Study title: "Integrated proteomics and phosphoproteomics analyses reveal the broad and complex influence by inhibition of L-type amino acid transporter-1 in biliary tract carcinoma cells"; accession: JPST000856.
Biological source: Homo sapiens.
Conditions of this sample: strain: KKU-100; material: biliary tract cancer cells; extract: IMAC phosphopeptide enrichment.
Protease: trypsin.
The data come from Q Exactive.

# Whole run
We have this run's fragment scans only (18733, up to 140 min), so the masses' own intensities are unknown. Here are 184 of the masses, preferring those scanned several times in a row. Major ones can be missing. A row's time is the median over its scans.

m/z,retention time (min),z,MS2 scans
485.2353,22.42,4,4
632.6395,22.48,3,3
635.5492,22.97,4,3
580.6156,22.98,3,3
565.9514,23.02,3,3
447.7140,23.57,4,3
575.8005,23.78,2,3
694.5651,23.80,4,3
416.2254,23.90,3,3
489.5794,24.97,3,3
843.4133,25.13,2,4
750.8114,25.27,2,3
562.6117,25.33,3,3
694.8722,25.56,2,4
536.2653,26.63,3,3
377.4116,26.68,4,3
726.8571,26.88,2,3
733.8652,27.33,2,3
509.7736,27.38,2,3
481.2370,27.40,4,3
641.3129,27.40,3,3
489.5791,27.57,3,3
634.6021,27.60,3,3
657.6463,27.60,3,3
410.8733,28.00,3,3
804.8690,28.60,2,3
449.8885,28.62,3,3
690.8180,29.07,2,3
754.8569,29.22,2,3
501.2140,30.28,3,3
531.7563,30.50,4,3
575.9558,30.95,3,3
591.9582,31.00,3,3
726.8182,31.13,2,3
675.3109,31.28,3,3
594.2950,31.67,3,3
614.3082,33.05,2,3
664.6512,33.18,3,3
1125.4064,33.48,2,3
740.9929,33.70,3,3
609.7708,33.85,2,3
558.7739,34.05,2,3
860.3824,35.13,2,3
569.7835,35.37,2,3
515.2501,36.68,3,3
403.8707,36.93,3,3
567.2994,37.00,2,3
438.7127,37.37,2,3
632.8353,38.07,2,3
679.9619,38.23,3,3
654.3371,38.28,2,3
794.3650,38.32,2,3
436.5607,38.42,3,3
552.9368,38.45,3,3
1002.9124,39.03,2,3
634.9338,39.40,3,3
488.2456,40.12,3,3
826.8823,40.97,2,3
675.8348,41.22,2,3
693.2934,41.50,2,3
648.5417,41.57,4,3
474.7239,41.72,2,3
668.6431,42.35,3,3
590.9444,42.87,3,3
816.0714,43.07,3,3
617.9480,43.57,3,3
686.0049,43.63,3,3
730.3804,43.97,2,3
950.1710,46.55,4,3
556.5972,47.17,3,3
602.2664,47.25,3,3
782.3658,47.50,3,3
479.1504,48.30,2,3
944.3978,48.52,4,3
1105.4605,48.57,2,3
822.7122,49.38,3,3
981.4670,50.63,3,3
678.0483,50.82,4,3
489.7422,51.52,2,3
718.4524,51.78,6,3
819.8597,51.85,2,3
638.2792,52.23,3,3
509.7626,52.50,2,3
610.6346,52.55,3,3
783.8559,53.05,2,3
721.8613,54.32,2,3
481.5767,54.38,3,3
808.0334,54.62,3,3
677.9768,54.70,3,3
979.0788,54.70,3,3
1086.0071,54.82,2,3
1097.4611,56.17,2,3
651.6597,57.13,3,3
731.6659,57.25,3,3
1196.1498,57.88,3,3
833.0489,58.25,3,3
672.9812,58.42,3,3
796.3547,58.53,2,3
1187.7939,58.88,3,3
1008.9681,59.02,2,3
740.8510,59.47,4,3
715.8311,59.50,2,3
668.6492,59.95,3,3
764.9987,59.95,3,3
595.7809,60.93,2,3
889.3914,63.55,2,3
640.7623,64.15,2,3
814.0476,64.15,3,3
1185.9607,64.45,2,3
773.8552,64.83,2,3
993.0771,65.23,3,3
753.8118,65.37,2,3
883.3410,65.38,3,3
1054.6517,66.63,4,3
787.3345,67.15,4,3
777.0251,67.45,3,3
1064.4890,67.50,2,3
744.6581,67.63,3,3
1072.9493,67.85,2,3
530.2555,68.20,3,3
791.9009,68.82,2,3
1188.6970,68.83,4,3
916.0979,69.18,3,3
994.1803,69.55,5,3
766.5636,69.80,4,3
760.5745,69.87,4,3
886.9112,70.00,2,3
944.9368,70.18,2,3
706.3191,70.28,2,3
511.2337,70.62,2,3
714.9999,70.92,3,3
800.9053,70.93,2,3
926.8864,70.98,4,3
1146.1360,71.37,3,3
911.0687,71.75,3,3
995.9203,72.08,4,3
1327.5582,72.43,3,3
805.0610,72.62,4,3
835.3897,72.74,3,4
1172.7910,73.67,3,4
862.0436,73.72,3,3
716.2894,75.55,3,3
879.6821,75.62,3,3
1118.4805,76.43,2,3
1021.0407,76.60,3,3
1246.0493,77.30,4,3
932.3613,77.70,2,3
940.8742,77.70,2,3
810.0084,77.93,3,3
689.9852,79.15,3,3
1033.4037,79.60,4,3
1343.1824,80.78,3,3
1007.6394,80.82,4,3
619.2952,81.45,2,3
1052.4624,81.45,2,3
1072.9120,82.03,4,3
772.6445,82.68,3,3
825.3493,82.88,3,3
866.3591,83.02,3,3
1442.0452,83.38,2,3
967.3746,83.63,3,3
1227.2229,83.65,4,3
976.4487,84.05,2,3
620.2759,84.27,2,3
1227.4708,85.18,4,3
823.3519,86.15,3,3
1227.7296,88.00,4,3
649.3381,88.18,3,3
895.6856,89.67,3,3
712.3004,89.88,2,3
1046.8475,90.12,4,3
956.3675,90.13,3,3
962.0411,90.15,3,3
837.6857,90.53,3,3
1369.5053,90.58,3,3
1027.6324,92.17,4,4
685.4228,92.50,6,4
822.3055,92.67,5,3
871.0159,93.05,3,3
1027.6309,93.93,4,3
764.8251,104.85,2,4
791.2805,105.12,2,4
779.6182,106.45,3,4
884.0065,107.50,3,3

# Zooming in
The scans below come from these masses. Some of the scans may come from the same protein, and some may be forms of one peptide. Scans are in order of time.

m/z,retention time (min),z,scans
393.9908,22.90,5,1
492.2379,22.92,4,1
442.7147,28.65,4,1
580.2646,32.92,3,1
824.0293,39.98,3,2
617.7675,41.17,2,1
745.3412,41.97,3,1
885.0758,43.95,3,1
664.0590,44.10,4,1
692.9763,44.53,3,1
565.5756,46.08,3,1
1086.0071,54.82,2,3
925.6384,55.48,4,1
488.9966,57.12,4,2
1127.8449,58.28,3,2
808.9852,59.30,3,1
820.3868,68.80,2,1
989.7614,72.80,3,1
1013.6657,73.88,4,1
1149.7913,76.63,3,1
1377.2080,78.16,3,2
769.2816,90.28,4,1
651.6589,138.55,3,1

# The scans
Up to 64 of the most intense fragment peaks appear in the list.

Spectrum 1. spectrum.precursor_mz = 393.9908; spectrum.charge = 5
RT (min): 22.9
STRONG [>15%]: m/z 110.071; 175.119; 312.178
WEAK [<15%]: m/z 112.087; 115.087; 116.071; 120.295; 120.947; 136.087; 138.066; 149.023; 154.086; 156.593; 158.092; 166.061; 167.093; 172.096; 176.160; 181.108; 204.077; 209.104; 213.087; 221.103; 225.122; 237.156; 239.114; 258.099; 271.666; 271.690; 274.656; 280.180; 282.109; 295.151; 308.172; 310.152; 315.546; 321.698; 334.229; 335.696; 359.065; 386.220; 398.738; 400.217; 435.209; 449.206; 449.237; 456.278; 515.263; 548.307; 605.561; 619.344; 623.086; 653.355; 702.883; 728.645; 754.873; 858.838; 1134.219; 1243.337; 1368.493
Likeliest peptide: [+229.1629]-SRS[+79.9663]QEPDTHAVHHR
Assignment confidence: secure
Labelled peaks: 175.12 is y1 | 312.18 is y2 | 156.59 is y2++ | 449.24 is y3 | 225.12 is y3++ | 548.31 is y4 | 274.66 is y4++ | 619.34 is y5 | 237.16 is b2++ | 449.21 is b5++ | 158.09 is y1-NH3 | 295.15 is y2-NH3 | 456.28 is b2-NH3 | 271.67 is b3-H3PO4++ | 335.70 is b4-H3PO4++ | 400.22 is b5-H3PO4++ | 181.11 is int. HA-CO | 209.10 is int. HA | 213.09 is int. PD | 221.10 is int. TH-H2O | 239.11 is int. TH | 308.17 is int. HAV | 310.15 is int. THA | 110.07 is H immonium | 112.09 is R-NH3 immonium

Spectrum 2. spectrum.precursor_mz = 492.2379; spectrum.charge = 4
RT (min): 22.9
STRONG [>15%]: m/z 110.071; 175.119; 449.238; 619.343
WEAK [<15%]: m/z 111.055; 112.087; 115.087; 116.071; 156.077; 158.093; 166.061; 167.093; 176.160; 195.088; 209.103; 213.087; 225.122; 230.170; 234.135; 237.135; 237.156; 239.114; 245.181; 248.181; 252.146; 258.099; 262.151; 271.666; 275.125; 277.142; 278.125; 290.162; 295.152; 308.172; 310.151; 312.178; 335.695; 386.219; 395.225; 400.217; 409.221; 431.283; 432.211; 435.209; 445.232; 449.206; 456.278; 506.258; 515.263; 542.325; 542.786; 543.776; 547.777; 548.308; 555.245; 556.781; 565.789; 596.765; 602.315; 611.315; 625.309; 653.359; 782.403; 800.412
Same neutral mass as scan 1, at another charge and at about the same time. Recurring here: that scan's b2++, b5++, y1, y2, y3, y3++, y4 and y5.
Likeliest peptide: [+229.1629]-SRS[+79.9663]QEPDTHAVHHR
Assignment confidence: probable
Also possible: [+229.1629]-S[+79.9663]RSQEPDTHAVHHR - outside chance
The peaks do not settle the modification site.
Labelled peaks for the first candidate: 175.12 is y1 | 312.18 is y2 | 449.24 is y3 | 225.12 is y3++ | 548.31 is y4 | 619.34 is y5 | 237.16 is b2++ | 449.21 is b5++ | 555.25 is b7++ | 158.09 is y1-NH3 | 295.15 is y2-NH3 | 432.21 is y3-NH3 | 602.32 is y5-NH3 | 456.28 is b2-NH3 | 542.33 is b3-H3PO4 | 271.67 is b3-H3PO4++ | 335.70 is b4-H3PO4++ | 400.22 is b5-H3PO4++ | 506.26 is b7-H3PO4++ | 556.78 is b8-H3PO4++ | 596.77 is b8-H2O++ | 625.31 is b9-H3PO4++ | 209.10 is int. HA | 213.09 is int. PD | 237.14 is int. VH | 239.11 is int. TH | 275.13 is int. HH | 308.17 is int. HAV | 310.15 is int. THA | 409.22 is int. THAV | 445.23 is int. HAVH | 110.07 is H immonium | 112.09 is R-NH3 immonium | 230.17 is cleaved tag

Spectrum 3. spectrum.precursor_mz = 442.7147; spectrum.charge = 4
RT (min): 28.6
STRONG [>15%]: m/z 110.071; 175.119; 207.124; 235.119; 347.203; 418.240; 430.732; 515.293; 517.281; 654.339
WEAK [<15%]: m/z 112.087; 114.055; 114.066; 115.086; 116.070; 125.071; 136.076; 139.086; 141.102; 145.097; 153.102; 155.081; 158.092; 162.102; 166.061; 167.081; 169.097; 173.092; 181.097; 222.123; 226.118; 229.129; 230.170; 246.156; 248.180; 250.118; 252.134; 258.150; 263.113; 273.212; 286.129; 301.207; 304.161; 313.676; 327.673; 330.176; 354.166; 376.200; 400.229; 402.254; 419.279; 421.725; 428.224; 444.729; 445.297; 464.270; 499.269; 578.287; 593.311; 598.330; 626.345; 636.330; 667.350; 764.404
Likeliest peptide: [+229.1629]-ATDHPHPST[+79.9663]PATAR
Assignment confidence: probable
Also possible: [+229.1629]-ATDHPHPS[+79.9663]TPATAR - outside chance
The peaks do not settle the modification site.
Labelled peaks for the first candidate: 175.12 is y1 | 246.16 is y2 | 347.20 is y3 | 418.24 is y4 | 515.29 is y5 | 258.15 is y5++ | 301.21 is b1 | 402.25 is b2 | 517.28 is b3 | 654.34 is b4 | 327.67 is b4++ | 376.20 is b5++ | 444.73 is b6++ | 158.09 is y1-NH3 | 229.13 is y2-NH3 | 330.18 is y3-NH3 | 400.23 is y4-H2O | 598.33 is y6-H3PO4 | 499.27 is b3-H2O | 636.33 is b4-H2O | 578.29 is b9-H3PO4++ | 273.21 is a1 | 626.35 is a4 | 141.10 is int. PA-CO | 145.10 is int. AT-CO | 155.08 is int. AT-H2O | 169.10 is int. PA | 173.09 is int. AT | 207.12 is int. HP-CO | 235.12 is int. HP | 110.07 is H immonium | 112.09 is R-NH3 immonium | 230.17 is cleaved tag

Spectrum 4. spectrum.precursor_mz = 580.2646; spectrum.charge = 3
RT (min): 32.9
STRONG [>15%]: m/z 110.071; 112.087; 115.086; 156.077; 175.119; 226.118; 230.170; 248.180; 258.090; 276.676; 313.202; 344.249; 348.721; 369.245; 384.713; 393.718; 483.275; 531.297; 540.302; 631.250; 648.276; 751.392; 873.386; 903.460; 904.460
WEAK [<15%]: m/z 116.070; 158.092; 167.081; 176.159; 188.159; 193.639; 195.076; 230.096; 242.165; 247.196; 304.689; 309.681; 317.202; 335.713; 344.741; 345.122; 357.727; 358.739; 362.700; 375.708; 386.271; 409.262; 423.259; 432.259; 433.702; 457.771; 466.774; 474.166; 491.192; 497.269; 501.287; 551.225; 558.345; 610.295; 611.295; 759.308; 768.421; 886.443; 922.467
Likeliest peptide: [+229.1629]-RPS[+79.9663]TDPQPC[+57.0215]SER
Assignment confidence: probable
Also possible: [+229.1629]-RPST[+79.9663]DPQPC[+57.0215]SER - outside chance
The peaks do not settle the modification site.
Labelled peaks for the first candidate: 175.12 is y1 | 551.23 is y4 | 648.28 is y5 | 873.39 is y7 | 386.27 is b1 | 193.64 is b1++ | 242.17 is b2++ | 433.70 is b5++ | 158.09 is y1-NH3 | 631.25 is y5-NH3 | 759.31 is y6-NH3 | 276.68 is b3-H3PO4++ | 768.42 is b5-H3PO4 | 384.71 is b5-H3PO4++ | 497.27 is b7-H3PO4++ | 345.12 is int. PC[+57.0215]S | 474.17 is int. PC[+57.0215]SE | 112.09 is R-NH3 immonium | 230.17 is cleaved tag

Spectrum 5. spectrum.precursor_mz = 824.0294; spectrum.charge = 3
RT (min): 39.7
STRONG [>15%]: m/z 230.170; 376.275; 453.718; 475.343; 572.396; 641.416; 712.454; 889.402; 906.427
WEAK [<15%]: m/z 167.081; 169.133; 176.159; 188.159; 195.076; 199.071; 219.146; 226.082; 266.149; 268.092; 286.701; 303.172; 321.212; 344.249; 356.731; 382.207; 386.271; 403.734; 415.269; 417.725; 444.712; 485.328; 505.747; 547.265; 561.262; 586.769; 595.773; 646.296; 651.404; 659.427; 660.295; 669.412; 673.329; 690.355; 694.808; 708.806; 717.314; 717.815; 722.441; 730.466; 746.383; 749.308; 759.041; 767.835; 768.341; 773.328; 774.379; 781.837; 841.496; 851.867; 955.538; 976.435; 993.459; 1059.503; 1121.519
Likeliest peptide: [+229.1629]-RSC[+57.0215]GTDSQS[+79.9663]ENEAS[+79.9663]PVK[+229.1629]
Assignment confidence: secure
Labelled peaks: 376.28 is y1 | 475.34 is y2 | 572.40 is y3 | 286.70 is y3++ | 386.27 is b1 | 690.36 is b4 | 906.43 is b6 | 453.72 is b6++ | 993.46 is b7 | 1121.52 is b8 | 561.26 is b8++ | 641.42 is y4-H3PO4 | 321.21 is y4-H3PO4++ | 712.45 is y5-H3PO4 | 356.73 is y5-H3PO4++ | 841.50 is y6-H3PO4 | 955.54 is y7-H3PO4 | 673.33 is b4-NH3 | 774.38 is b5-NH3 | 889.40 is b6-NH3 | 444.71 is b6-H2O++ | 976.44 is b7-NH3 | 595.77 is b9-H3PO4++ | 660.30 is b10-H3PO4++ | 717.31 is b11-H3PO4++ | 781.84 is b12-H3PO4++ | 230.17 is cleaved tag | 717.82 is b11-H3PO4++ M+1

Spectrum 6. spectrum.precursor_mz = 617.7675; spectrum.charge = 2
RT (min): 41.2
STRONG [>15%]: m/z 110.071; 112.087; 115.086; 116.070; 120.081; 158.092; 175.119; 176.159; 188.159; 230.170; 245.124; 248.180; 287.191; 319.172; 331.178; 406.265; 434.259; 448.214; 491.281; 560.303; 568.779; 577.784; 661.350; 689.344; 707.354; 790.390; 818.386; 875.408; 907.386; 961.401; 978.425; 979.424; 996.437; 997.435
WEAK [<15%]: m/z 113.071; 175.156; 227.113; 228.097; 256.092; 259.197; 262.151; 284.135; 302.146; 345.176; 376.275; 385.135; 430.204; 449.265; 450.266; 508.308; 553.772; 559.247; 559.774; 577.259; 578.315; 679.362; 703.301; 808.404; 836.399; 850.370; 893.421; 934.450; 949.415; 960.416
Likeliest peptide: [+229.1629]-GFGS[+79.9663]EEGSR
Assignment confidence: secure
Labelled peaks: 175.12 is y1 | 262.15 is y2 | 319.17 is y3 | 448.21 is y4 | 577.26 is y5 | 287.19 is b1 | 434.26 is b2 | 491.28 is b3 | 158.09 is y1-NH3 | 245.12 is y2-NH3 | 302.15 is y3-NH3 | 430.20 is y4-H2O | 559.25 is y5-H2O | 703.30 is y7-H3PO4 | 850.37 is y8-H3PO4 | 560.30 is b4-H3PO4 | 689.34 is b5-H3PO4 | 818.39 is b6-H3PO4 | 875.41 is b7-H3PO4 | 259.20 is a1 | 406.27 is a2 | 568.78 is p-H3PO4++ | 112.09 is R-NH3 immonium | 120.08 is F immonium | 230.17 is cleaved tag

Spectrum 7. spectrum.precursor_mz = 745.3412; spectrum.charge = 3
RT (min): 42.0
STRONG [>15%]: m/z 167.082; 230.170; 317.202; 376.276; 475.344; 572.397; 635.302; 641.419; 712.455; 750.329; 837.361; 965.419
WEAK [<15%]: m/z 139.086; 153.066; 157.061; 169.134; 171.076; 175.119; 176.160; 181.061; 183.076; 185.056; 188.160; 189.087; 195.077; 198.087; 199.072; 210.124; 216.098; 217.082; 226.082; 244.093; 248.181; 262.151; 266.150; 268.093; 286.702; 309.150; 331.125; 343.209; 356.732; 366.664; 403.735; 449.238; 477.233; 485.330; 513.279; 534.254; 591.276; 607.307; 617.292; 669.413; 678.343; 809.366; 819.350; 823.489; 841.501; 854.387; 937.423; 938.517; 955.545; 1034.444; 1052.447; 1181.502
Compared with scan 5, the neutral mass is about 236.06 Da lighter. Recurring here: scan 5's y1, y2, y3 and y3++.
Likeliest peptide: [+229.1629]-SC[+57.0215]GTDSQSENEAS[+79.9663]PVK[+229.1629]
Assignment confidence: secure
Labelled peaks: 376.28 is y1 | 475.34 is y2 | 572.40 is y3 | 286.70 is y3++ | 317.20 is b1 | 477.23 is b2 | 534.25 is b3 | 635.30 is b4 | 750.33 is b5 | 837.36 is b6 | 965.42 is b7 | 1052.45 is b8 | 1181.50 is b9 | 641.42 is y4-H3PO4 | 712.46 is y5-H3PO4 | 356.73 is y5-H3PO4++ | 841.50 is y6-H3PO4 | 955.55 is y7-H3PO4 | 617.29 is b4-H2O | 819.35 is b6-H2O | 1034.44 is b8-H2O | 449.24 is a2 | 607.31 is a4 | 809.37 is a6 | 937.42 is a7 | 189.09 is int. TD-CO | 198.09 is int. SQ-H2O | 199.07 is int. TD-H2O | 216.10 is int. SQ | 217.08 is int. TD | 226.08 is int. EN-H2O | 244.09 is int. EN | 331.13 is int. DSQ | 230.17 is cleaved tag

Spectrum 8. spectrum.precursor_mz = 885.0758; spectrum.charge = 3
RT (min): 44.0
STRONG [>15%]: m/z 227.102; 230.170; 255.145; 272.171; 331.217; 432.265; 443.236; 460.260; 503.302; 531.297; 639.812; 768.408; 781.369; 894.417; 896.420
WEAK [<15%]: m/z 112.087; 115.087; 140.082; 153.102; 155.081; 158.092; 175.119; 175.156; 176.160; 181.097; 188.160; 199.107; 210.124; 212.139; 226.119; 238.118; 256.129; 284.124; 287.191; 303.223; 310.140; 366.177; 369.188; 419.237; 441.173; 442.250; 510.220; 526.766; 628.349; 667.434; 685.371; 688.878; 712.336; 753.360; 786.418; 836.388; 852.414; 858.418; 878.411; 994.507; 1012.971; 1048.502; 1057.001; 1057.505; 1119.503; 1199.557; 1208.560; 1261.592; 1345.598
Likeliest peptide: [+229.1629]-TEAPGT[+79.9663]PEGPEPERPSPGDGNPR
Assignment confidence: secure
Labelled peaks: 175.12 is y1 | 272.17 is y2 | 443.24 is y4 | 712.34 is y7 | 896.42 is y9 | 526.77 is y10++ | 639.81 is y12++ | 781.37 is y15++ | 894.42 is y17++ | 331.22 is b1 | 460.26 is b2 | 531.30 is b3 | 628.35 is b4 | 685.37 is b5 | 158.09 is y1-NH3 | 255.15 is y2-NH3 | 369.19 is y3-NH3 | 878.41 is y9-H2O | 1261.59 is y12-NH3 | 1012.97 is y20-H3PO4++ | 442.25 is b2-H2O | 768.41 is b6-H3PO4 | 994.51 is b8-H3PO4 | 1057.00 is b19-H3PO4++ | 303.22 is a1 | 432.27 is a2 | 503.30 is a3 | 852.41 is p-H3PO4+++ | 155.08 is int. PG | 199.11 is int. PE-CO | 226.12 is int. APG | 227.10 is int. PE | 284.12 is int. PEG | 441.17 is int. PGDGN | 510.22 is int. PEGPE | 112.09 is R-NH3 immonium | 230.17 is cleaved tag | 1057.51 is b19-H3PO4++ M+1

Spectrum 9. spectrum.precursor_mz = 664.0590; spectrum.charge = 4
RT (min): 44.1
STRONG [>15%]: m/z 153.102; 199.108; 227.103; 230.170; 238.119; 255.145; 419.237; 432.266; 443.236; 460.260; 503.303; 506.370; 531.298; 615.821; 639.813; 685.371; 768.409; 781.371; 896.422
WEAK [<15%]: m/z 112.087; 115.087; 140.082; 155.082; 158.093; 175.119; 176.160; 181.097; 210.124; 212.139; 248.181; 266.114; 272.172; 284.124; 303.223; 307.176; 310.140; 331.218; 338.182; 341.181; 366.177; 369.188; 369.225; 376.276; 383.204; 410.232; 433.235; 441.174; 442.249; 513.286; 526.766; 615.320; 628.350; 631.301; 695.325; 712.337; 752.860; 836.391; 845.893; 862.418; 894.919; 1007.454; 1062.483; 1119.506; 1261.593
Same neutral mass as scan 8, in a different charge state and at about the same time. Shared peaks include scan 8's y1, y2, y4, y7, y9, y10++, y12++ and y15++.
Likeliest peptide: [+229.1629]-TEAPGT[+79.9663]PEGPEPERPSPGDGNPR
Assignment confidence: secure
Labelled peaks: 175.12 is y1 | 272.17 is y2 | 443.24 is y4 | 712.34 is y7 | 896.42 is y9 | 526.77 is y10++ | 639.81 is y12++ | 752.86 is y14++ | 781.37 is y15++ | 845.89 is y16++ | 331.22 is b1 | 460.26 is b2 | 531.30 is b3 | 628.35 is b4 | 685.37 is b5 | 158.09 is y1-NH3 | 255.15 is y2-NH3 | 369.19 is y3-NH3 | 1261.59 is y12-NH3 | 631.30 is y12-NH3++ | 695.33 is y13-H2O++ | 442.25 is b2-H2O | 513.29 is b3-H2O | 768.41 is b6-H3PO4 | 303.22 is a1 | 432.27 is a2 | 503.30 is a3 | 155.08 is int. PG | 199.11 is int. PE-CO | 227.10 is int. PE | 266.11 is int. PEG-H2O | 284.12 is int. PEG | 383.20 is int. PER | 441.17 is int. PGDGN | 112.09 is R-NH3 immonium | 230.17 is cleaved tag

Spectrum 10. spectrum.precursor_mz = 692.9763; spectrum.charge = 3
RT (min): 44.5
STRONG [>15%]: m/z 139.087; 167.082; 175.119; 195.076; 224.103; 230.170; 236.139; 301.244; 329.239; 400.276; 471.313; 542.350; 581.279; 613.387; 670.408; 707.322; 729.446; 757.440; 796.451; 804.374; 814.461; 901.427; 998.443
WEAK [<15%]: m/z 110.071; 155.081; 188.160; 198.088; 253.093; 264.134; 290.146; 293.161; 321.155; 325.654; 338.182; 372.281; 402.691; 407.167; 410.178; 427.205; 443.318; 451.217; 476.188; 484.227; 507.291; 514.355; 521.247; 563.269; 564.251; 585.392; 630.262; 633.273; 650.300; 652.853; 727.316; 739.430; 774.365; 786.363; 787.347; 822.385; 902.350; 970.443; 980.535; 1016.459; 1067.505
Likeliest peptide: [+229.1629]-VAAAAGSGPS[+79.9663]PPGS[+79.9663]PGHDR
Assignment confidence: secure
Labelled peaks: 175.12 is y1 | 290.15 is y2 | 427.21 is y3 | 484.23 is y4 | 581.28 is y5 | 902.35 is y8 | 329.24 is b1 | 400.28 is b2 | 471.31 is b3 | 542.35 is b4 | 613.39 is b5 | 670.41 is b6 | 757.44 is b7 | 814.46 is b8 | 410.18 is y3-NH3 | 563.27 is y5-H2O | 564.25 is y5-NH3 | 650.30 is y6-H3PO4 | 325.65 is y6-H3PO4++ | 707.32 is y7-H3PO4 | 804.37 is y8-H3PO4 | 402.69 is y8-H3PO4++ | 901.43 is y9-H3PO4 | 451.22 is y9-H3PO4++ | 739.43 is b7-H2O | 796.45 is b8-H2O | 980.54 is b10-H3PO4 | 301.24 is a1 | 372.28 is a2 | 443.32 is a3 | 514.36 is a4 | 585.39 is a5 | 729.45 is a7 | 155.08 is int. GP | 253.09 is int. HD | 407.17 is int. PGHD | 110.07 is H immonium | 230.17 is cleaved tag

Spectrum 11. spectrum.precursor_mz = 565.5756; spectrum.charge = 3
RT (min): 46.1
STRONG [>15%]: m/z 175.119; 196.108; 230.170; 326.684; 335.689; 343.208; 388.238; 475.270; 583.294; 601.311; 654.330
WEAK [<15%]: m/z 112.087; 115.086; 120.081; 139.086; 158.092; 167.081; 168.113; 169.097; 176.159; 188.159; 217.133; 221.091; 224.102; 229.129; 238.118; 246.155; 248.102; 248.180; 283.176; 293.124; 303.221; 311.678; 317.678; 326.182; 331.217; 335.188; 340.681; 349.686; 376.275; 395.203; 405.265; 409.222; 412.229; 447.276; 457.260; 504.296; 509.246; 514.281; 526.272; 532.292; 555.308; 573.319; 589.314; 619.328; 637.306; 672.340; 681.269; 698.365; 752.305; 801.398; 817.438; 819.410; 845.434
Likeliest peptide: [+229.1629]-TGSGS[+79.9663]PFAGNS[+79.9663]PAR
Assignment confidence: secure
Labelled peaks: 175.12 is y1 | 246.16 is y2 | 343.21 is y3 | 681.27 is y6 | 752.31 is y7 | 331.22 is b1 | 388.24 is b2 | 475.27 is b3 | 532.29 is b4 | 158.09 is y1-NH3 | 229.13 is y2-NH3 | 326.18 is y3-NH3 | 412.23 is y4-H3PO4 | 526.27 is y5-H3PO4 | 583.29 is y6-H3PO4 | 654.33 is y7-H3PO4 | 801.40 is y8-H3PO4 | 457.26 is b3-H2O | 514.28 is b4-H2O | 601.31 is b5-H3PO4 | 698.37 is b6-H3PO4 | 845.43 is b7-H3PO4 | 303.22 is a1 | 447.28 is a3 | 504.30 is a4 | 169.10 is int. PA | 112.09 is R-NH3 immonium | 120.08 is F immonium | 230.17 is cleaved tag

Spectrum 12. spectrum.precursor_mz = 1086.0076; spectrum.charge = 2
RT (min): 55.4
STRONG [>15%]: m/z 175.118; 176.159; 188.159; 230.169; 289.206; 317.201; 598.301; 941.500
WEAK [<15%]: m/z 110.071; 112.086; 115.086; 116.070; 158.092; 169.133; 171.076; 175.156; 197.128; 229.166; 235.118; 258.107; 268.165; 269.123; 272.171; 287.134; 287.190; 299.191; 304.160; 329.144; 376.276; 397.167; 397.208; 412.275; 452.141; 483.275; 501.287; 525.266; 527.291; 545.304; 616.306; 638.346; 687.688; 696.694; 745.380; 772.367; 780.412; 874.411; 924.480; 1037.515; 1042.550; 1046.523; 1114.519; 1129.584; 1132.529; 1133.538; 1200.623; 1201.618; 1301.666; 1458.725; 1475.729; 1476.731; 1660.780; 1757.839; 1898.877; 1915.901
Likeliest peptide: [+229.1629]-S[+79.9663]PSDSSTASTPVAEQIER
Assignment confidence: uncertain
Also possible: [+229.1629]-SPS[+79.9663]DSSTASTPVAEQIER - outside chance; [+229.1629]-SPSDS[+79.9663]STASTPVAEQIER - outside chance; [+229.1629]-SPSDSS[+79.9663]TASTPVAEQIER - outside chance
The peaks do not settle the modification site.
Labelled peaks for the first candidate: 175.12 is y1 | 304.16 is y2 | 545.30 is y4 | 745.38 is y6 | 941.50 is y8 | 1042.55 is y9 | 1129.58 is y10 | 1200.62 is y11 | 1301.67 is y12 | 1475.73 is y14 | 397.17 is b1 | 158.09 is y1-NH3 | 287.13 is y2-NH3 | 527.29 is y4-H2O | 924.48 is y8-NH3 | 483.28 is b3-H3PO4 | 598.30 is b4-H3PO4 | 772.37 is b6-H3PO4 | 1132.53 is b10-H3PO4 | 268.17 is int. PVA | 329.14 is int. AEQ | 397.21 is int. PVAE | 525.27 is int. PVAEQ | 638.35 is int. PVAEQI | 112.09 is R-NH3 immonium | 230.17 is cleaved tag | 1133.54 is b10-H3PO4 M+1 | 1476.73 is y14 M+1

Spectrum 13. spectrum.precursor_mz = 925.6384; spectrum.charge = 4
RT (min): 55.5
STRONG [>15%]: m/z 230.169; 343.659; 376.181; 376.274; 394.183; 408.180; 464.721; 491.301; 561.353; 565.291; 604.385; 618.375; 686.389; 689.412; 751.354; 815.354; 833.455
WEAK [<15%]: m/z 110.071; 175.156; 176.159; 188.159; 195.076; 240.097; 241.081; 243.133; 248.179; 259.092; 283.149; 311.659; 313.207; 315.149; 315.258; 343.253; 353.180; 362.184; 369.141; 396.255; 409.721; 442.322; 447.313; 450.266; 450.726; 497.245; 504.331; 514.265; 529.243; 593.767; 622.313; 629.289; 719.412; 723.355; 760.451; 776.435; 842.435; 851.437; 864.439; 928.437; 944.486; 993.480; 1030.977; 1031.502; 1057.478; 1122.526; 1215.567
Likeliest peptide: [+229.1629]-M[+15.9949]HDGELEEQEEDDEK[+229.1629]S[+79.9663]DS[+79.9663]EGGDLDK[+229.1629]
Assignment confidence: secure
Labelled peaks: 376.27 is y1 | 491.30 is y2 | 604.39 is y3 | 719.41 is y4 | 776.44 is y5 | 833.46 is y6 | 514.27 is b2 | 629.29 is b3 | 315.15 is b3++ | 343.66 is b4++ | 815.35 is b5 | 408.18 is b5++ | 928.44 is b6 | 464.72 is b6++ | 1057.48 is b7 | 529.24 is b7++ | 593.77 is b8++ | 944.49 is y7-H2O | 450.27 is b2-CH4SO | 565.29 is b3-CH4SO | 622.31 is b4-CH4SO | 751.35 is b5-CH4SO | 864.44 is b6-CH4SO | 993.48 is b7-CH4SO | 1122.53 is b8-CH4SO | 110.07 is H immonium | 230.17 is cleaved tag

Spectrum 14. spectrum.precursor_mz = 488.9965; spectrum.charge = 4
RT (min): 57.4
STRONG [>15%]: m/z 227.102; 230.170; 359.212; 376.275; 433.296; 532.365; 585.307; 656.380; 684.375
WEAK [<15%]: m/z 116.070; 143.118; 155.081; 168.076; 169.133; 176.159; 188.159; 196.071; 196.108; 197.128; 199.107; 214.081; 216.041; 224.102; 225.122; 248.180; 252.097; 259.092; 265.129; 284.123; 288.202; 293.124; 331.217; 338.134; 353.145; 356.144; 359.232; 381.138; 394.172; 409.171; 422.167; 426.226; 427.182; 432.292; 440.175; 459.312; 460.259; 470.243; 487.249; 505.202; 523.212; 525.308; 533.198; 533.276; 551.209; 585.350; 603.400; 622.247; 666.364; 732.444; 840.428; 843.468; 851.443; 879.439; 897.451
Likeliest peptide: [+229.1629]-EEPVSS[+79.9663]GPEEAVGK[+229.1629]
Assignment confidence: favoured
Also possible: [+229.1629]-EEPVS[+79.9663]SGPEEAVGK[+229.1629] - outside chance
The peaks do not settle the modification site.
Labelled peaks for the first candidate: 376.28 is y1 | 433.30 is y2 | 532.37 is y3 | 603.40 is y4 | 732.44 is y5 | 359.21 is b1 | 585.31 is b3 | 684.38 is b4 | 843.47 is y6-H2O | 470.24 is b2-H2O | 666.36 is b4-H2O | 840.43 is b6-H3PO4 | 897.45 is b7-H3PO4 | 331.22 is a1 | 460.26 is a2 | 656.38 is a4 | 155.08 is int. GP | 169.13 is int. PV-CO | 197.13 is int. PV | 199.11 is int. EP-CO | 227.10 is int. EP | 259.09 is int. EE | 284.12 is int. GPE | 338.13 is int. PEE-H2O | 356.14 is int. PEE | 427.18 is int. PEEA | 230.17 is cleaved tag

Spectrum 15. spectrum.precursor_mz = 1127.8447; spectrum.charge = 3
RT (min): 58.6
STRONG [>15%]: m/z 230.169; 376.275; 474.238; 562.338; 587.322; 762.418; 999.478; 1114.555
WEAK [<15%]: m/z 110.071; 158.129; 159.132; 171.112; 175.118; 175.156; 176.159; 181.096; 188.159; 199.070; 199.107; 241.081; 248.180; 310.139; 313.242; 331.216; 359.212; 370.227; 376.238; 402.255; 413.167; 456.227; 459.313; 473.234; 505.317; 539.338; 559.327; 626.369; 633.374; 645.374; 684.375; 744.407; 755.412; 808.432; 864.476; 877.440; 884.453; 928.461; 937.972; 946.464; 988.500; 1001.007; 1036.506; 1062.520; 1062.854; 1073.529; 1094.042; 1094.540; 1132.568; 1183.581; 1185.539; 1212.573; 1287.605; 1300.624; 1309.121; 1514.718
Likeliest peptide: [+229.1629]-EDLPAEN[+0.9840]GETK[+229.1629]T[+79.9663]EES[+79.9663]PASDEAGEK[+229.1629]
Assignment confidence: probable
Labelled peaks: 376.28 is y1 | 505.32 is y2 | 562.34 is y3 | 633.37 is y4 | 762.42 is y5 | 877.44 is y6 | 1132.57 is y9 | 359.21 is b1 | 474.24 is b2 | 587.32 is b3 | 684.38 is b4 | 755.41 is b5 | 884.45 is b6 | 999.48 is b7 | 1185.54 is b9 | 744.41 is y5-H2O | 946.46 is y7-H2O | 1114.56 is y9-H2O | 456.23 is b2-H2O | 928.46 is b13-H3PO4++ | 331.22 is a1 | 559.33 is a3 | 413.17 is int. PAEN[+0.9840] | 459.31 is int. TK[+229.1629] | 645.37 is int. GETK[+229.1629] | 230.17 is cleaved tag

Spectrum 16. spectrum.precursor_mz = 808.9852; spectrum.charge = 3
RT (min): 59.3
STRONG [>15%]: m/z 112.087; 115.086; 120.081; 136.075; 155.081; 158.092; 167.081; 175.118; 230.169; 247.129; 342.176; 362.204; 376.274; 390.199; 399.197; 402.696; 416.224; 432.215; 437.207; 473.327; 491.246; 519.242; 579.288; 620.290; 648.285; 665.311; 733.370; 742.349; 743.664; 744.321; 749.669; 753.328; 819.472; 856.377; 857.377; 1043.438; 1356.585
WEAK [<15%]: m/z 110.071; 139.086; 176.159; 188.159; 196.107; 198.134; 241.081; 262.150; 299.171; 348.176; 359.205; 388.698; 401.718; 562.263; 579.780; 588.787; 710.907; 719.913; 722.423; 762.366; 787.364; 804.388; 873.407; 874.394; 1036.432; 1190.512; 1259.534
Likeliest peptide: [+229.1629]-C[+57.0215]EERS[+79.9663]PS[+79.9663]FGEDYYGPSR
Assignment confidence: secure
Labelled peaks: 175.12 is y1 | 262.15 is y2 | 359.21 is y3 | 416.22 is y4 | 579.29 is y5 | 742.35 is y6 | 857.38 is y7 | 1043.44 is y9 | 1190.51 is y10 | 390.20 is b1 | 519.24 is b2 | 648.29 is b3 | 804.39 is b4 | 402.70 is b4++ | 158.09 is y1-NH3 | 342.18 is y3-NH3 | 399.20 is y4-NH3 | 562.26 is y5-NH3 | 1259.53 is y11-H3PO4 | 1356.59 is y12-H3PO4 | 787.36 is b4-NH3 | 873.41 is b5-H3PO4 | 437.21 is b5-H3PO4++ | 362.20 is a1 | 491.25 is a2 | 620.29 is a3 | 155.08 is int. GP | 112.09 is R-NH3 immonium | 120.08 is F immonium | 136.08 is Y immonium | 230.17 is cleaved tag

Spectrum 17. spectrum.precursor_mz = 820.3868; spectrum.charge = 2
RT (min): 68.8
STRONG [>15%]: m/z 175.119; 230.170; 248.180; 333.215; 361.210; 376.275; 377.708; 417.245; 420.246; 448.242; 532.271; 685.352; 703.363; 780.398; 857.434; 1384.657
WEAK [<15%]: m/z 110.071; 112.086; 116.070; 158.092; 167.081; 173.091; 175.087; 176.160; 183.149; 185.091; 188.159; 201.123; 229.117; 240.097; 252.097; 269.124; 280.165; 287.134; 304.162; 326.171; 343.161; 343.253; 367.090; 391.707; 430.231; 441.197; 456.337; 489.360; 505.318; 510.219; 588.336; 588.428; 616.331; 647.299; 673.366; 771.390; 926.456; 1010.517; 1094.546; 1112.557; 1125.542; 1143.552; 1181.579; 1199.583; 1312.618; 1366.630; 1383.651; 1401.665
Likeliest peptide: [+229.1629]-MSPAS[+79.9663]PIDDIER
Assignment confidence: secure
Labelled peaks: 175.12 is y1 | 304.16 is y2 | 417.25 is y3 | 532.27 is y4 | 647.30 is y5 | 857.43 is y7 | 361.21 is b1 | 448.24 is b2 | 616.33 is b4 | 158.09 is y1-NH3 | 287.13 is y2-NH3 | 926.46 is y8-H3PO4 | 1094.55 is y10-H3PO4 | 1181.58 is y11-H3PO4 | 430.23 is b2-H2O | 685.35 is b5-H3PO4 | 1010.52 is b8-H3PO4 | 1125.54 is b9-H3PO4 | 333.22 is a1 | 420.25 is a2 | 588.34 is a4 | 771.39 is p-H3PO4++ | 167.08 is int. SP-H2O | 185.09 is int. SP | 201.12 is int. ID-CO | 229.12 is int. ID | 326.17 is int. PID | 441.20 is int. PIDD | 112.09 is R-NH3 immonium | 230.17 is cleaved tag

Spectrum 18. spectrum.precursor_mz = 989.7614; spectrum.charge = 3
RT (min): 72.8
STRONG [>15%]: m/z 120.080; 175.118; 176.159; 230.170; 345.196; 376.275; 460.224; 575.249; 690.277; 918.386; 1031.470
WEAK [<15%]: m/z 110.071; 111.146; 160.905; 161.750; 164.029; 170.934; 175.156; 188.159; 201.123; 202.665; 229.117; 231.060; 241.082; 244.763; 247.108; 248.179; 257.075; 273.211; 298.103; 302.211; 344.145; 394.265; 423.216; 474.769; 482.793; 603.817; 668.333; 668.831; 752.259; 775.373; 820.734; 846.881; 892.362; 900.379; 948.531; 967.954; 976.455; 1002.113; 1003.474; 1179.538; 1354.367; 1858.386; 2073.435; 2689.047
Likeliest peptide: [+229.1629]-DDDDIDLFGS[+79.9663]DDEEESEEAK[+229.1629]R
Assignment confidence: secure
Labelled peaks: 175.12 is y1 | 302.21 is y3++ | 948.53 is y6 | 474.77 is y6++ | 603.82 is y8++ | 668.33 is y9++ | 345.20 is b1 | 460.22 is b2 | 575.25 is b3 | 690.28 is b4 | 918.39 is b6 | 1031.47 is b7 | 976.46 is y15-H3PO4++ | 900.38 is b6-H2O | 1003.47 is a7 | 201.12 is int. DI-CO | 229.12 is int. DI | 231.06 is int. DD | 344.15 is int. DDI | 120.08 is F immonium | 230.17 is cleaved tag | 668.83 is y9++ M+1

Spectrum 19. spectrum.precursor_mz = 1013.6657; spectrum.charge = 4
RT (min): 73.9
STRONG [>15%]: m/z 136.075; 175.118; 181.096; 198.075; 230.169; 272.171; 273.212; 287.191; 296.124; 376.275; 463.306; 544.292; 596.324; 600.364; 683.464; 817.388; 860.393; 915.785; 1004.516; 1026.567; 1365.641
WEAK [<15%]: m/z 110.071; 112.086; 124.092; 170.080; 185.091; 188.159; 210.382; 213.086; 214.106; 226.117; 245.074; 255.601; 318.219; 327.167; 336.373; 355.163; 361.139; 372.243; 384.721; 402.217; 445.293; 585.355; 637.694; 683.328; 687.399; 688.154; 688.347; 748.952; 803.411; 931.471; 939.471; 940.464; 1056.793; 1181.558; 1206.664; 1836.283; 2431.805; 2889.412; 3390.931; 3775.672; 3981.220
Likeliest peptide: [+229.1629]-AAGDSGEDS[+79.9663]DDS[+79.9663]DYENLIDPTEPSN[+0.9840]SEYSHSK[+229.1629] at M+1
Assignment confidence: probable
Labelled peaks: 376.28 is y1 | 463.31 is y2 | 600.36 is y3 | 687.40 is y4 | 327.17 is y6+++ | 1181.56 is y8 | 1365.64 is y10 | 683.33 is y10++ | 372.24 is b2 | 544.29 is b4 | 688.35 is b6 | 817.39 is b7 | 445.29 is y2-H2O | 273.21 is a1 | 110.07 is H immonium | 136.08 is Y immonium | 230.17 is cleaved tag

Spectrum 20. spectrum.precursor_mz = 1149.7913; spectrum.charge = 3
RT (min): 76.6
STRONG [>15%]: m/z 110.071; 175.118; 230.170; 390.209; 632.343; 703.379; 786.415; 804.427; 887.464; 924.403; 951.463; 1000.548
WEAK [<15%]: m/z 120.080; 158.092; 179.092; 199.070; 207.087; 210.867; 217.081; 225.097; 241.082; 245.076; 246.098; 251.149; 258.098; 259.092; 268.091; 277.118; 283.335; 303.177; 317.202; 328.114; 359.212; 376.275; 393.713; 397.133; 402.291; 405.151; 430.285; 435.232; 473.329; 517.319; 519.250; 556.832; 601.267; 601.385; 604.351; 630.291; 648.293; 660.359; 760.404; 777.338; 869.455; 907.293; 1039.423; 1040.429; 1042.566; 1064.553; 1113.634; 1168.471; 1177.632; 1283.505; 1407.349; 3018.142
Likeliest peptide: [+229.1629]-SLSDATM[+15.9949]LIHS[+79.9663]S[+79.9663]EEEEDEDFEEESGAR
Assignment confidence: secure
Labelled peaks: 175.12 is y1 | 303.18 is y3 | 390.21 is y4 | 519.25 is y5 | 648.29 is y6 | 777.34 is y7 | 924.40 is y8 | 1039.42 is y9 | 1168.47 is y10 | 1283.51 is y11 | 317.20 is b1 | 430.29 is b2 | 517.32 is b3 | 632.34 is b4 | 703.38 is b5 | 804.43 is b6 | 951.46 is b7 | 1064.55 is b8 | 1177.63 is b9 | 158.09 is y1-NH3 | 786.42 is b6-H2O | 887.46 is b7-CH4SO | 1000.55 is b8-CH4SO | 1113.63 is b9-CH4SO | 402.29 is a2 | 604.35 is a4 | 199.07 is int. ES-H2O | 217.08 is int. ES | 241.08 is int. EE-H2O | 245.08 is int. ED | 251.15 is int. IH | 259.09 is int. EE | 277.12 is int. FE | 110.07 is H immonium | 120.08 is F immonium | 230.17 is cleaved tag | 1040.43 is y9 M+1

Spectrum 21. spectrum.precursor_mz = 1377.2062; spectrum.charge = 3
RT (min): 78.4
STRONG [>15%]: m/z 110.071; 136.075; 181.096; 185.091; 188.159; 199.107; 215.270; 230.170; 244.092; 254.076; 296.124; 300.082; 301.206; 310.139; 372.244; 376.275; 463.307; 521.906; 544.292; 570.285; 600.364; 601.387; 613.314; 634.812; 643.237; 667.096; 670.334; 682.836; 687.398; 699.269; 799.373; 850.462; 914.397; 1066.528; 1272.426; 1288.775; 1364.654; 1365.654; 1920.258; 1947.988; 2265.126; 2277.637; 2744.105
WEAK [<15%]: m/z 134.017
Likeliest peptide: [+229.1629]-AAGDS[+79.9663]GEDSDDS[+79.9663]DYENLIDPT[+79.9663]EPSNSEYSHSK[+229.1629]
Assignment confidence: outside chance
Also possible: [+229.1629]-AAGDS[+79.9663]GEDS[+79.9663]DDSDYENLIDPT[+79.9663]EPSNSEYSHSK[+229.1629] - outside chance; [+229.1629]-AAGDS[+79.9663]GEDS[+79.9663]DDS[+79.9663]DYENLIDPTEPSNSEYSHSK[+229.1629] - outside chance; [+229.1629]-AAGDS[+79.9663]GEDSDDSDY[+79.9663]ENLIDPT[+79.9663]EPSNSEYSHSK[+229.1629] - outside chance
The peaks do not settle the modification site.
Labelled peaks for the first candidate: 376.28 is y1 | 463.31 is y2 | 600.36 is y3 | 687.40 is y4 | 850.46 is y5 | 1066.53 is y7 | 1364.65 is y10 | 682.84 is y10++ | 301.21 is b1 | 372.24 is b2 | 544.29 is b4 | 613.31 is b5-H3PO4 | 670.33 is b6-H3PO4 | 799.37 is b7-H3PO4 | 914.40 is b8-H3PO4 | 185.09 is int. PS | 244.09 is int. EN | 110.07 is H immonium | 136.08 is Y immonium | 230.17 is cleaved tag | 1365.65 is y10 M+1

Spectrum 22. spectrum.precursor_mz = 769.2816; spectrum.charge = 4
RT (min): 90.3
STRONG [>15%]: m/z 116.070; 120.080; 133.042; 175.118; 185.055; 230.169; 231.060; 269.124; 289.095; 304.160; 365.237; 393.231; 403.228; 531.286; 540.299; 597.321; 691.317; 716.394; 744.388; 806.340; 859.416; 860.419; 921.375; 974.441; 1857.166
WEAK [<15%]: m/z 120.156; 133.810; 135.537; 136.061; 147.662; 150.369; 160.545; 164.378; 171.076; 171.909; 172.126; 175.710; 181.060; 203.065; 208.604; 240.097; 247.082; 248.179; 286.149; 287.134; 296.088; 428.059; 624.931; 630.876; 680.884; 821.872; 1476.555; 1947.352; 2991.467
Likeliest peptide: [+229.1629]-YFGFDDLS[+79.9663]ES[+79.9663]EDDEDDDC[+57.0215]QVER
Assignment confidence: secure
Labelled peaks: 175.12 is y1 | 304.16 is y2 | 403.23 is y3 | 531.29 is y4 | 691.32 is y5 | 806.34 is y6 | 921.38 is y7 | 393.23 is b1 | 540.30 is b2 | 597.32 is b3 | 744.39 is b4 | 859.42 is b5 | 974.44 is b6 | 286.15 is y2-H2O | 287.13 is y2-NH3 | 365.24 is a1 | 716.39 is a4 | 203.07 is int. DD-CO | 231.06 is int. DD | 289.10 is int. C[+57.0215]Q | 120.08 is F immonium | 133.04 is C(cam) immonium | 230.17 is cleaved tag

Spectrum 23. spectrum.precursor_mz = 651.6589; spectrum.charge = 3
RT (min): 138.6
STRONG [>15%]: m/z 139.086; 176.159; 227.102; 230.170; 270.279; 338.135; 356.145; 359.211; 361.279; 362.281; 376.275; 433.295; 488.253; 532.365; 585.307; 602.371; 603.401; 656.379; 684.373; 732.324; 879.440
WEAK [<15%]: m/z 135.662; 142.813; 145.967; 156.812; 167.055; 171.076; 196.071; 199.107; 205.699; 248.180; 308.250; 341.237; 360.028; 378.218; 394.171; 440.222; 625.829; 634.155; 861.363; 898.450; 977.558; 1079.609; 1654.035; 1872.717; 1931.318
Likeliest peptide: [+229.1629]-EEPVSS[+79.9663]GPEEAVGK[+229.1629]
Assignment confidence: favoured
Also possible: [+229.1629]-EEPVS[+79.9663]SGPEEAVGK[+229.1629] - outside chance
The peaks do not settle the modification site.
Labelled peaks for the first candidate: 376.28 is y1 | 433.30 is y2 | 532.37 is y3 | 603.40 is y4 | 359.21 is b1 | 488.25 is b2 | 585.31 is b3 | 684.37 is b4 | 656.38 is a4 | 199.11 is int. EP-CO | 227.10 is int. EP | 338.14 is int. PEE-H2O | 356.15 is int. PEE | 230.17 is cleaved tag

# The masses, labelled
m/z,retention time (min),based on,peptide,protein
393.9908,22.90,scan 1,[+229.1629]-SRS[+79.9663]QEPDTHAVHHR,NKD2
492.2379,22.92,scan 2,[+229.1629]-SRS[+79.9663]QEPDTHAVHHR (site uncertain),NKD2
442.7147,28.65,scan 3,[+229.1629]-ATDHPHPST[+79.9663]PATAR (site uncertain),CIT
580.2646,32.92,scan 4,[+229.1629]-RPS[+79.9663]TDPQPC[+57.0215]SER (site uncertain),NKD2
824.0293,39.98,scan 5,[+229.1629]-RSC[+57.0215]GTDSQS[+79.9663]ENEAS[+79.9663]PVK[+229.1629],ZFAND3
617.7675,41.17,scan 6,[+229.1629]-GFGS[+79.9663]EEGSR,RBM8A
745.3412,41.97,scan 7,[+229.1629]-SC[+57.0215]GTDSQSENEAS[+79.9663]PVK[+229.1629],ZFAND3
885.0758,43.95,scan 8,[+229.1629]-TEAPGT[+79.9663]PEGPEPERPSPGDGNPR,SLC12A7
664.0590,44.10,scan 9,[+229.1629]-TEAPGT[+79.9663]PEGPEPERPSPGDGNPR,SLC12A7
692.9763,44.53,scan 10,[+229.1629]-VAAAAGSGPS[+79.9663]PPGS[+79.9663]PGHDR,PI4K2A
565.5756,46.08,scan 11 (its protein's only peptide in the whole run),[+229.1629]-TGSGS[+79.9663]PFAGNS[+79.9663]PAR,ZC3H4 (rests on one peptide)
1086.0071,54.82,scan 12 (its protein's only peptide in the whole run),[+229.1629]-S[+79.9663]PSDSSTASTPVAEQIER (site uncertain),DBN1 (rests on one peptide)
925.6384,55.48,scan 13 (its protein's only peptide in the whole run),[+229.1629]-M[+15.9949]HDGELEEQEEDDEK[+229.1629]S[+79.9663]DS[+79.9663]EGGDLDK[+229.1629],MDN1 (rests on one peptide)
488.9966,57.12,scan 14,[+229.1629]-EEPVSS[+79.9663]GPEEAVGK[+229.1629] (site uncertain),NOP56
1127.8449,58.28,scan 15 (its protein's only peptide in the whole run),[+229.1629]-EDLPAEN[+0.9840]GETK[+229.1629]T[+79.9663]EES[+79.9663]PASDEAGEK[+229.1629],HMGN1 (rests on one peptide)
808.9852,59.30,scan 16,[+229.1629]-C[+57.0215]EERS[+79.9663]PS[+79.9663]FGEDYYGPSR,CLK3
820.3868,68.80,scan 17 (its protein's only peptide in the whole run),[+229.1629]-MSPAS[+79.9663]PIDDIER,EAF2 (rests on one peptide)
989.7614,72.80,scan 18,[+229.1629]-DDDDIDLFGS[+79.9663]DDEEESEEAK[+229.1629]R,EEF1B2
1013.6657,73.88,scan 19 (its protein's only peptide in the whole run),[+229.1629]-AAGDSGEDS[+79.9663]DDS[+79.9663]DYENLIDPTEPSN[+0.9840]SEYSHSK[+229.1629] at M+1,ABRAXAS2 (rests on one peptide)
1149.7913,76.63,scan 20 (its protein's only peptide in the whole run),[+229.1629]-SLSDATM[+15.9949]LIHS[+79.9663]S[+79.9663]EEEEDEDFEEESGAR,PTPN21 (rests on one peptide)
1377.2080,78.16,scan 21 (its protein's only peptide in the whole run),[+229.1629]-AAGDS[+79.9663]GEDSDDS[+79.9663]DYENLIDPT[+79.9663]EPSNSEYSHSK[+229.1629] (only a guess),"ABRAXAS2, if the peptide is right (rests on one peptide)"
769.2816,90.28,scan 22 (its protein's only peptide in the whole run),[+229.1629]-YFGFDDLS[+79.9663]ES[+79.9663]EDDEDDDC[+57.0215]QVER,WAPL (rests on one peptide)
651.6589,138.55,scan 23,[+229.1629]-EEPVSS[+79.9663]GPEEAVGK[+229.1629] (site uncertain),NOP56

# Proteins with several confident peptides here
- Scans 1, 2 and 4: 2 peptides of Protein naked cuticle homolog 2 (NKD2, Q969F2). These scans cover residues 221-232 and 284-297 of its 451 residues.
- Scans 5 and 7: 2 peptides of AN1-type zinc finger protein 3 (ZFAND3, Q9H8U3). These scans cover residues 116-132 of its 227 residues.